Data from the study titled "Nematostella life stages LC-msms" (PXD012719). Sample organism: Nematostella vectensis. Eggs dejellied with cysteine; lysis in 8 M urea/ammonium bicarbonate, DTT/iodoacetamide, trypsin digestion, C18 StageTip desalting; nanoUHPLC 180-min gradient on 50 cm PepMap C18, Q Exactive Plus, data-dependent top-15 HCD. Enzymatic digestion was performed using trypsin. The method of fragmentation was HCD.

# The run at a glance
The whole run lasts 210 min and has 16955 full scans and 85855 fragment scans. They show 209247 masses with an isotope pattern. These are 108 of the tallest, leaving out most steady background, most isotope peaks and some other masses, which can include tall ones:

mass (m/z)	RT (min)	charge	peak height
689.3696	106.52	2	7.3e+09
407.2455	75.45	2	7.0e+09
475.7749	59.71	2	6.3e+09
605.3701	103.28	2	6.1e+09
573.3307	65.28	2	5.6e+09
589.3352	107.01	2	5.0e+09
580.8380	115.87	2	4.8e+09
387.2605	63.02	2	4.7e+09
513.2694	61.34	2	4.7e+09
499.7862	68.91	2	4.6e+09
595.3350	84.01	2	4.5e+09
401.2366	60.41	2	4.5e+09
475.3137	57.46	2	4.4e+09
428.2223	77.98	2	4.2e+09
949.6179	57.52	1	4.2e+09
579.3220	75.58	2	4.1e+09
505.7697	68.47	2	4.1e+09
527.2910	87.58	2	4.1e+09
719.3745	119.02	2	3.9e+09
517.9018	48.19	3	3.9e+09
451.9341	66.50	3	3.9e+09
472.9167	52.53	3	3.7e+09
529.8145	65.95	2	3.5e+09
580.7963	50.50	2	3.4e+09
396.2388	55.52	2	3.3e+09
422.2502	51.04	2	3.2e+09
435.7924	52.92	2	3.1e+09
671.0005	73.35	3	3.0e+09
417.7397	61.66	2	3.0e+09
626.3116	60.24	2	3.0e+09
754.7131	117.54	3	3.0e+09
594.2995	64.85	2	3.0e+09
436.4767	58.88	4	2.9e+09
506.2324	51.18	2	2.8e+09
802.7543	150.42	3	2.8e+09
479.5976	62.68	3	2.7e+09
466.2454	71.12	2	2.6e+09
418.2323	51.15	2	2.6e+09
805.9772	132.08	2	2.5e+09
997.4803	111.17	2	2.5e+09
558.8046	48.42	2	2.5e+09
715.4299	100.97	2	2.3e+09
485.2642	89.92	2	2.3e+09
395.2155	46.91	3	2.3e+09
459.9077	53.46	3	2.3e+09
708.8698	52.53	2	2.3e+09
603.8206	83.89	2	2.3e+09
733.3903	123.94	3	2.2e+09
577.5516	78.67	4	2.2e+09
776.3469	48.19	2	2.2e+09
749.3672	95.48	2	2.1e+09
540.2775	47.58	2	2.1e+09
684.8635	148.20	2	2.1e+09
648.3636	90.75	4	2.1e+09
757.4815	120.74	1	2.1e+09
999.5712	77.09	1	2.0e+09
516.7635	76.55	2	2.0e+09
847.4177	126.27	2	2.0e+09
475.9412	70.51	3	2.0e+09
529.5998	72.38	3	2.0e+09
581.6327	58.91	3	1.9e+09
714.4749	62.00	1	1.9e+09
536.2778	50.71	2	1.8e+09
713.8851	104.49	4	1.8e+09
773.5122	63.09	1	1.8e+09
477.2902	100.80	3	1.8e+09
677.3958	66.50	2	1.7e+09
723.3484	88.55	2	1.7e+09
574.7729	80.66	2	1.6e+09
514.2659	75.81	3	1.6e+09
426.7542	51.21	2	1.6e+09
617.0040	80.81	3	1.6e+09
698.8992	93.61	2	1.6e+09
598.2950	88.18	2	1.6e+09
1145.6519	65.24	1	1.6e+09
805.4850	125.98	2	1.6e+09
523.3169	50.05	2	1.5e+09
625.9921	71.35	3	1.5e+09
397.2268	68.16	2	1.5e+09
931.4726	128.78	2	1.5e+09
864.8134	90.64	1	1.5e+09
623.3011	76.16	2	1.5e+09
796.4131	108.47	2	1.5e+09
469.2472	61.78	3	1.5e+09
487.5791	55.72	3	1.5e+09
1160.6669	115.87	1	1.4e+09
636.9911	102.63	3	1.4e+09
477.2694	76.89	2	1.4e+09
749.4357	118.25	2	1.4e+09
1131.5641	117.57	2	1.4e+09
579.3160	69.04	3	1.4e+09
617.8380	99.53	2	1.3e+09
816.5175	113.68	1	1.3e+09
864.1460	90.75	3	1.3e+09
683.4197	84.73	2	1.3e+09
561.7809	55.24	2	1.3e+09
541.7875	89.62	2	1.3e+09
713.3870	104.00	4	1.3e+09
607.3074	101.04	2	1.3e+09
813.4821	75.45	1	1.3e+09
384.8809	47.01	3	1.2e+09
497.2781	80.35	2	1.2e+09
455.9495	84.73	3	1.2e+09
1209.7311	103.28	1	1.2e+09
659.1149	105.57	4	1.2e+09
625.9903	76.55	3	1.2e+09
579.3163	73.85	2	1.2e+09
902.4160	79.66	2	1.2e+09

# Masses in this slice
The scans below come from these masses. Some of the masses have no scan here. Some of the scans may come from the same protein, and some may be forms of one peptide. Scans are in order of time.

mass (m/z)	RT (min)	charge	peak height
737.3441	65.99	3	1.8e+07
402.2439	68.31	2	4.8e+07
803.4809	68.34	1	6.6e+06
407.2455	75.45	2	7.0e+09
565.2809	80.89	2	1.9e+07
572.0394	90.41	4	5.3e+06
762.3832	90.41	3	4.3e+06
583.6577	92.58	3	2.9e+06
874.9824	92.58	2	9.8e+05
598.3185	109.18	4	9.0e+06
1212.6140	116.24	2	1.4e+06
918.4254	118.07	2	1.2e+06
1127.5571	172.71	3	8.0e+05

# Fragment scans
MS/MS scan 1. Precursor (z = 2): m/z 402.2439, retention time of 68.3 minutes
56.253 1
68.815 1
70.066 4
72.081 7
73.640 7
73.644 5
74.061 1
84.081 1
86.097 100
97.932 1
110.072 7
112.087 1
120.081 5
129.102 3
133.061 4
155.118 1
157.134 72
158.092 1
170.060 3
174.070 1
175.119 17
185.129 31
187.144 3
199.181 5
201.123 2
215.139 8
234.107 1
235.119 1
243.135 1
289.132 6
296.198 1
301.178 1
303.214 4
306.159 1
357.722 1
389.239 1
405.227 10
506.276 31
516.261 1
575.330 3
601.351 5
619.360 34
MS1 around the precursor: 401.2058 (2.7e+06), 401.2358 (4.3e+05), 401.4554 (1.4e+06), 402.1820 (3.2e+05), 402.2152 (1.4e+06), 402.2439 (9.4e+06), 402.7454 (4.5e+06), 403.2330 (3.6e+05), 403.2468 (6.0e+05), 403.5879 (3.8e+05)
Match: ALLTVMR
Confidence: confident
Other possibilities: nothing close
Annotated peaks: 175.119 is y1 +R, 306.159 is y2 +M, 405.227 is y3 +V, 506.276 is y4 +T, 619.360 is y5 +L, 185.129 is b2 +AL, 158.092 is y1-NH3, 289.132 is y2-NH3, 601.351 is y5-H2O, 301.178 is y5-H2O++, 357.722 is y6-H2O++, 157.134 is a2, 187.144 is int. LT-CO, 201.123 is int. TV, 215.139 is int. LT, 72.081 is immonium V, 74.061 is immonium T, 86.097 is immonium L/I, 112.087 is immonium R-NH3

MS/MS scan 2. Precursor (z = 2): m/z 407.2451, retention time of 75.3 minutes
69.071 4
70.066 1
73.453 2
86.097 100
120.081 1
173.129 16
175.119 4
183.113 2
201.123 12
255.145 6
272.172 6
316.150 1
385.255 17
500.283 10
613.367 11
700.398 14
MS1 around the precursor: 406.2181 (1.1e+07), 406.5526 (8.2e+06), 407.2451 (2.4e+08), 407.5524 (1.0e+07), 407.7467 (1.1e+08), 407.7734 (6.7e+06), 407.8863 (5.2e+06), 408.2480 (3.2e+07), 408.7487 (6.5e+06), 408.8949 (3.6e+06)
Match: SLVELPR
Confidence: likely
Other possibilities: nothing close
Annotated peaks: 175.119 is y1 +R, 272.172 is y2 +P, 385.255 is y3 +L, 613.367 is y5 +VE, 201.123 is b2 +SL, 255.145 is y2-NH3, 183.113 is b2-H2O, 173.129 is a2, 70.066 is immonium P, 86.097 is immonium L/I

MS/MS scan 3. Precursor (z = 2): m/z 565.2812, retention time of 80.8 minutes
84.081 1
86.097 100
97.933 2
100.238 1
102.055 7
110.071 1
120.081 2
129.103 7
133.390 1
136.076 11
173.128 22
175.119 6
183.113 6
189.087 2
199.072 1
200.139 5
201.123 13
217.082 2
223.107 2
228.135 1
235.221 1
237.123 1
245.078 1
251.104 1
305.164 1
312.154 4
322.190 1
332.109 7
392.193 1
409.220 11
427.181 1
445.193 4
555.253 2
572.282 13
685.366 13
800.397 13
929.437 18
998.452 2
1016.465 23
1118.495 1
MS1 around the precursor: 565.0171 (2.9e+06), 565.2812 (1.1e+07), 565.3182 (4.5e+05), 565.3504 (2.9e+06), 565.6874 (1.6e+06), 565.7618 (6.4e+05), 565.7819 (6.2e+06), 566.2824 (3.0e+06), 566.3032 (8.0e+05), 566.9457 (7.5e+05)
Match: ISEDLYSFR
Confidence: confident
Other possibilities: nothing close
Annotated peaks: 175.119 is y1 +R, 322.190 is y2 +F, 409.220 is y3 +S, 572.282 is y4 +Y, 685.366 is y5 +L, 800.397 is y6 +D, 929.437 is y7 +E, 1016.465 is y8 +S, 201.123 is b2 +IS, 445.193 is b4 +ED, 305.164 is y2-NH3, 392.193 is y3-NH3, 555.253 is y4-NH3, 998.452 is y8-H2O, 183.113 is b2-H2O, 312.154 is b3-H2O, 427.181 is b4-H2O, 173.128 is a2, 189.087 is int. SE-CO, 199.072 is int. SE-H2O, 217.082 is int. SE, 223.107 is int. YS-CO, 245.078 is int. ED, 251.104 is int. YS, 332.109 is int. SED, 86.097 is immonium L/I, 102.055 is immonium E, 120.081 is immonium F, 136.076 is immonium Y

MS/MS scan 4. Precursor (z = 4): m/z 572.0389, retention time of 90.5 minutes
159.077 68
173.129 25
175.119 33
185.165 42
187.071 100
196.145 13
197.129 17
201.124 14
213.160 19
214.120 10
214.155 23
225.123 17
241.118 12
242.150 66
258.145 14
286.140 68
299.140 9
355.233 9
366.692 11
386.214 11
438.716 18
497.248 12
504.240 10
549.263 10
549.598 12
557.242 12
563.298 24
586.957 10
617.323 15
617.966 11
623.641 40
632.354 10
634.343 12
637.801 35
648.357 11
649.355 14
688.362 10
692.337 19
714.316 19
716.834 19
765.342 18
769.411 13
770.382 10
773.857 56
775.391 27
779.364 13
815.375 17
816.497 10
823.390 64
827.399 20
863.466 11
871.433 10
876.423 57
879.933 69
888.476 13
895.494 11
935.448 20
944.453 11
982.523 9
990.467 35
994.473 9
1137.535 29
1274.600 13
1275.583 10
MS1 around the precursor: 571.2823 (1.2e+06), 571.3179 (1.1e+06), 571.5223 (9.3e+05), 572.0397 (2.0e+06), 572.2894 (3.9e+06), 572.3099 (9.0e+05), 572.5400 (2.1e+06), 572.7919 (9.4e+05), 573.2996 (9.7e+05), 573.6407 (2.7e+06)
Match: DAVLQIVNSAHFNPSEMKER
Confidence: confident
Other possibilities: nothing close
Annotated peaks: 175.119 is y1 +R, 563.298 is y4 +MKE, 692.337 is y5 +E, 779.364 is y6 +S, 876.423 is y7 +P, 438.716 is y7++, 990.467 is y8 +N, 1137.535 is y9 +F, 1274.600 is y10 +H, 637.801 is y10++, 716.834 is y12++ +SA, 773.857 is y13++ +N, 823.390 is y14++ +V, 549.263 is y14+++, 879.933 is y15++ +I, 586.957 is y15+++, 187.071 is b2 +DA, 286.140 is b3 +V, 765.342 is y13-NH3++, 935.448 is y16-NH3++, 159.077 is a2, 258.145 is a3, 185.165 is int. VL-CO, 213.160 is int. VL, 214.120 is int. VN, 214.155 is int. LQ-CO, 242.150 is int. LQ, 355.233 is int. LQI, 549.598 is y14+++ iso1

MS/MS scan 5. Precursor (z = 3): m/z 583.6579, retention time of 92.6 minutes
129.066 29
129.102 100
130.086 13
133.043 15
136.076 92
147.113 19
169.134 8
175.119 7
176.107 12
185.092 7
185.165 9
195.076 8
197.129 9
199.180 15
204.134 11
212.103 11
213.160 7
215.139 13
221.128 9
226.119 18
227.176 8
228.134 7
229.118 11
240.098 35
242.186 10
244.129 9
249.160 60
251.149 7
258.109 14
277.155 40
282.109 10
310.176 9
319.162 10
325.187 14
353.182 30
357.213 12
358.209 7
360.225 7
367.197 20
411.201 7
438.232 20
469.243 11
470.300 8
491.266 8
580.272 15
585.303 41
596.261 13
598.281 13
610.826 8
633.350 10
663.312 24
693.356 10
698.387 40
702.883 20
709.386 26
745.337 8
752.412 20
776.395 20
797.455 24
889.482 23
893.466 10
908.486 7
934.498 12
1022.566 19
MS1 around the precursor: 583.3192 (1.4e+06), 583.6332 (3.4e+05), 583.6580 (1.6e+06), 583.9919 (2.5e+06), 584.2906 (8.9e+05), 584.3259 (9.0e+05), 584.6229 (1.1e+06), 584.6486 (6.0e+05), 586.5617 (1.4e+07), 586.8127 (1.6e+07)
Match: EQLLKDPQVIFAGYK
Confidence: confident
Other possibilities: nothing close
Annotated peaks: 147.113 is y1 +K, 310.176 is y2 +Y, 367.197 is y3 +G, 438.232 is y4 +A, 585.303 is y5 +F, 698.387 is y6 +I, 797.455 is y7 +V, 1022.566 is y9 +PQ, 633.350 is y11++ +KD, 258.109 is b2 +EQ, 129.102 is y1-H2O, 130.086 is y1-NH3, 908.486 is y8-NH3, 240.098 is b2-H2O, 353.182 is b3-H2O, 709.386 is b6-H2O, 934.498 is b8-H2O, 325.187 is int. PQV, 357.213 is int. LKD, 469.243 is int. KDPQ, 470.300 is int. LLKD, 136.076 is immonium Y

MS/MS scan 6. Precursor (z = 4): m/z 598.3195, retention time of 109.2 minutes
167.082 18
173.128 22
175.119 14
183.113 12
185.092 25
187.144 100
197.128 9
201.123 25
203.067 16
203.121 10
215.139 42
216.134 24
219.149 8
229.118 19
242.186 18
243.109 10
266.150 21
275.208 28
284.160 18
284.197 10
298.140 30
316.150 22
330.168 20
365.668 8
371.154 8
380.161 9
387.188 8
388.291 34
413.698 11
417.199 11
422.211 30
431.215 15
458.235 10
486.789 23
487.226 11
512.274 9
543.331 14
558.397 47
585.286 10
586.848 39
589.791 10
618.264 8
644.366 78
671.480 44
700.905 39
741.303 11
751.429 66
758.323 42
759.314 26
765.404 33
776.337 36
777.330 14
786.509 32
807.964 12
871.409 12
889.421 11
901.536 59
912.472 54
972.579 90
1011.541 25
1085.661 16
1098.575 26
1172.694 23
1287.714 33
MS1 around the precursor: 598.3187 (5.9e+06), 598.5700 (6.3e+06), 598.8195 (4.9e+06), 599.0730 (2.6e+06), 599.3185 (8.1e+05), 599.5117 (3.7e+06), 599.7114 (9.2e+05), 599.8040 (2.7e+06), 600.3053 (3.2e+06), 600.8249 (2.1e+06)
Match: SKNQC(cam)GTITLDSLADDLGILKK
Confidence: confident
Other possibilities: nothing close
Annotated peaks: 275.208 is y2 +KK, 388.291 is y3 +L, 558.397 is y5 +GI, 671.480 is y6 +L, 786.509 is y7 +D, 901.536 is y8 +D, 972.579 is y9 +A, 486.789 is y9++, 1085.661 is y10 +L, 543.331 is y10++, 1172.694 is y11 +S, 586.848 is y11++, 1287.714 is y12 +D, 644.366 is y12++, 700.905 is y13++ +L, 751.429 is y14++ +T, 807.964 is y15++ +I, 216.134 is b2 +SK, 458.235 is b4 +NQ, 618.264 is b5 +C(cam), 776.337 is b7 +GT, 889.421 is b8 +I, 758.323 is b7-H2O, 759.314 is b7-NH3, 380.161 is b7-NH3++, 871.409 is b8-H2O, 487.226 is b9-NH3++, 173.128 is int. SL-CO, 183.113 is int. SL-H2O, 187.144 is int. TI-CO, 197.128 is int. TI-H2O, 201.123 is int. SL, 203.067 is int. DS, 215.139 is int. TI, 229.118 is int. LD, 242.186 is int. LK, 243.109 is int. NQ, 284.197 is int. LGI, 298.140 is int. LDS-H2O, 316.150 is int. LDS, 330.168 is int. TLD, 387.188 is int. DSLA, 417.199 is int. TLDS

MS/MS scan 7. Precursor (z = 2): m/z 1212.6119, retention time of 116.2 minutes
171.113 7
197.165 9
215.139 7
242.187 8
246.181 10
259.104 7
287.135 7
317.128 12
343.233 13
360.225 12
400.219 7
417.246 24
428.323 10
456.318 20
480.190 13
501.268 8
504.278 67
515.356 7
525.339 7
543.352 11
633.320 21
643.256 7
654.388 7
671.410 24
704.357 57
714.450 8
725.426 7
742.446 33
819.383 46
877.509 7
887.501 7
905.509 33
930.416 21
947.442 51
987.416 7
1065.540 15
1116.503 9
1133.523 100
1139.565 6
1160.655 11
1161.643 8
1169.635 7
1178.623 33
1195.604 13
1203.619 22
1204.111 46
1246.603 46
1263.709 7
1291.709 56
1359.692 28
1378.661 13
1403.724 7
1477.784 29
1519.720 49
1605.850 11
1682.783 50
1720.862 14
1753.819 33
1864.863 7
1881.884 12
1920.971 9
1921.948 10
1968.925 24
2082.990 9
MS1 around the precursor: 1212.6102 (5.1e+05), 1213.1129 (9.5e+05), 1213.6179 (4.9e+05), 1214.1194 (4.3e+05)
Match: KLTLSQAYC(cam)LLWQDAESGNVK
Confidence: confident
Other possibilities: nothing close
Annotated peaks: 246.181 is y2 +VK, 360.225 is y3 +N, 417.246 is y4 +G, 504.278 is y5 +S, 633.320 is y6 +E, 704.357 is y7 +A, 819.383 is y8 +D, 947.442 is y9 +Q, 1133.523 is y10 +W, 1246.603 is y11 +L, 1359.692 is y12 +L, 1519.720 is y13 +C(cam), 1682.783 is y14 +Y, 1753.819 is y15 +A, 1881.884 is y16 +Q, 1968.925 is y17 +S, 242.187 is b2 +KL, 343.233 is b3 +T, 456.318 is b4 +L, 543.352 is b5 +S, 671.410 is b6 +Q, 742.446 is b7 +A, 905.509 is b8 +Y, 1065.540 is b9 +C(cam), 1178.623 is b10 +L, 1291.709 is b11 +L, 1477.784 is b12 +W, 1605.850 is b13 +Q, 1720.862 is b14 +D, 1139.565 is b20++, 400.219 is y4-NH3, 930.416 is y9-NH3, 1116.503 is y10-NH3, 1864.863 is y16-NH3, 525.339 is b5-H2O, 654.388 is b6-NH3, 725.426 is b7-NH3, 887.501 is b8-H2O, 428.323 is a4, 515.356 is a5, 714.450 is a7, 877.509 is a8, 1263.709 is a11, 1203.619 is parent-H2O++, 1204.111 is parent-NH3++, 215.139 is int. LT, 259.104 is int. SGN, 287.135 is int. SQA

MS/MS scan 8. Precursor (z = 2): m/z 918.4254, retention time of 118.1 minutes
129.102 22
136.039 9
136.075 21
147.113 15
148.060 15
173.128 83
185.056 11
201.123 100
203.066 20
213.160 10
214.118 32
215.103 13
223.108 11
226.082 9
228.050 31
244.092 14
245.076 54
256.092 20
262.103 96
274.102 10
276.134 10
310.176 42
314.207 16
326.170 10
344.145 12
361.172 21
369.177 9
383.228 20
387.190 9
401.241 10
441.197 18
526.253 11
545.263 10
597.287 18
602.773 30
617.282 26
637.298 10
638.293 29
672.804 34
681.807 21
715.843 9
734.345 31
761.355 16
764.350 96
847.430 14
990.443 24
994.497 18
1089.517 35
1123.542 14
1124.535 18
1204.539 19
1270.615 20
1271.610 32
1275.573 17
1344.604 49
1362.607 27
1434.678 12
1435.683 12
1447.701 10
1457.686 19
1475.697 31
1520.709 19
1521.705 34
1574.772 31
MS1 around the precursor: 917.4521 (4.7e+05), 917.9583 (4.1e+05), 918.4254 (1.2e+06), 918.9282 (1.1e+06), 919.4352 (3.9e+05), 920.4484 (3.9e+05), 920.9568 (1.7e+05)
Match: GFFQHFPEVDASLVNE
Confidence: probable
Other possibilities: nothing close
Annotated peaks: 148.060 is y1 +E, 262.103 is y2 +N, 361.172 is y3 +V, 617.282 is b5, 764.350 is b6 +F, 990.443 is b8 +PE, 1089.517 is b9 +V, 545.263 is b9++, 1204.539 is b10 +D, 602.773 is b10++, 1275.573 is b11 +A, 638.293 is b11++, 1362.607 is b12 +S, 681.807 is b12++, 1475.697 is b13 +L, 1574.772 is b14 +V, 244.092 is y2-H2O, 245.076 is y2-NH3, 344.145 is y3-NH3, 734.345 is y13-NH3++, 1344.604 is b12-H2O, 672.804 is b12-H2O++, 1457.686 is b13-H2O, 1447.701 is a13, 173.128 is int. SL-CO, 201.123 is int. SL, 213.160 is int. LV, 214.118 is int. VN, 215.103 is int. VD, 256.092 is int. DAS-H2O, 274.102 is int. DAS, 276.134 is int. FQ, 326.170 is int. PEV, 387.190 is int. DASL, 441.197 is int. PEVD

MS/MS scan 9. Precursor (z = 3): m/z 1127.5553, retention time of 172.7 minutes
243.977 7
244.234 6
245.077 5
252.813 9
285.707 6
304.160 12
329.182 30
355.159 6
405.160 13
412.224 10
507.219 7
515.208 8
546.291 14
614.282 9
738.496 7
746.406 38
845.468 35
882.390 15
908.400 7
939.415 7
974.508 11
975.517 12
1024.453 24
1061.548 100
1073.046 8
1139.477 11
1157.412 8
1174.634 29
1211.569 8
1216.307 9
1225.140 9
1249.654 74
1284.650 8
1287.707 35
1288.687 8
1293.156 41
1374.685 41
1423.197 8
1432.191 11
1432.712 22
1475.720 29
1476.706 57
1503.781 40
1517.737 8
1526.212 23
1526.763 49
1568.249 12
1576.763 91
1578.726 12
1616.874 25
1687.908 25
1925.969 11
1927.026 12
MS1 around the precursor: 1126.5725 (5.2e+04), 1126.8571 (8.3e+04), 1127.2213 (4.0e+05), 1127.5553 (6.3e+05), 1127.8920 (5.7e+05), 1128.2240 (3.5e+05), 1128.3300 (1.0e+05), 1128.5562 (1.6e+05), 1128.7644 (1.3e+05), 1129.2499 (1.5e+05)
Match: VQTTSDYSPQEAFTHAITDLISEVSLLEER via the M+1 peak
Confidence: confident
Other possibilities: nothing close
Annotated peaks: 304.160 is y2 +ER, 546.291 is y4 +LE, 746.406 is y6 +SL, 845.468 is y7 +V, 974.508 is y8 +E, 1061.548 is y9 +S, 1174.634 is y10 +I, 1287.707 is y11 +L, 1503.781 is y13 +TD, 1616.874 is y14 +I, 1687.908 is y15 +A, 1249.654 is y22++, 1293.156 is y23++ +S, 1374.685 is y24++ +Y, 1432.191 is y25++ +D, 1475.720 is y26++ +S, 1576.763 is y28++ +TT, 329.182 is b3 +VQT, 882.390 is b8, 1284.650 is y23-NH3++, 1423.197 is y25-H2O++, 1517.737 is y27-NH3++, 1568.249 is y28-NH3++, 412.224 is b4-H2O, 614.282 is b6-H2O, 355.159 is int. PQE, 405.160 is int. TTSD, 975.517 is y8 iso1

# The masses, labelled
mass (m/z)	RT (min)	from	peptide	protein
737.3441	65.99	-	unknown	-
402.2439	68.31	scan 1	ALLTVMR	Uncharacterized protein (A7SX05)
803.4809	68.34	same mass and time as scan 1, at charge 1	ALLTVMR	Uncharacterized protein (A7SX05)
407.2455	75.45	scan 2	SLVELPR (uncertain)	LicD/FKTN/FKRP nucleotidyltransferase domain-containing protein (A7SV38), if the peptide is right
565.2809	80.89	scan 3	ISEDLYSFR	Uncharacterized protein (A7SX05)
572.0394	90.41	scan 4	DAVLQIVNSAHFNPSEMKER	Uncharacterized protein (A7SX05)
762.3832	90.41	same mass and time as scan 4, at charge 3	DAVLQIVNSAHFNPSEMKER	Uncharacterized protein (A7SX05)
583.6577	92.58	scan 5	EQLLKDPQVIFAGYK	DNA-directed RNA polymerase RBP11-like dimerisation domain-containing protein (A7SGE2)
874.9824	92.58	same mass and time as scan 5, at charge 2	EQLLKDPQVIFAGYK	DNA-directed RNA polymerase RBP11-like dimerisation domain-containing protein (A7SGE2)
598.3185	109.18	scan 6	SKNQC(cam)GTITLDSLADDLGILKK	Uncharacterized protein (A7SX05)
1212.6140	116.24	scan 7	KLTLSQAYC(cam)LLWQDAESGNVK	Uncharacterized protein (A7SX05)
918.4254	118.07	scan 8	GFFQHFPEVDASLVNE	Aspartyl aminopeptidase (A7RHL4)
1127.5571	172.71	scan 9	VQTTSDYSPQEAFTHAITDLISEVSLLEER via the M+1 peak	DNA-directed RNA polymerase RBP11-like dimerisation domain-containing protein (A7SGE2)

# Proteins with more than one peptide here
- Scans 1, 3, 4, 6 and 7: 5 peptides of Uncharacterized protein (NEMVEDRAFT_v1g247874, A7SX05). These scans cover residues 25-65, 148-178 and 218-224 of its 271 residues.
- Scans 5 and 9: 2 peptides of DNA-directed RNA polymerase RBP11-like dimerisation domain-containing protein (NEMVEDRAFT_v1g117224, A7SGE2). These scans cover residues 48-62 and 75-104 of its 117 residues.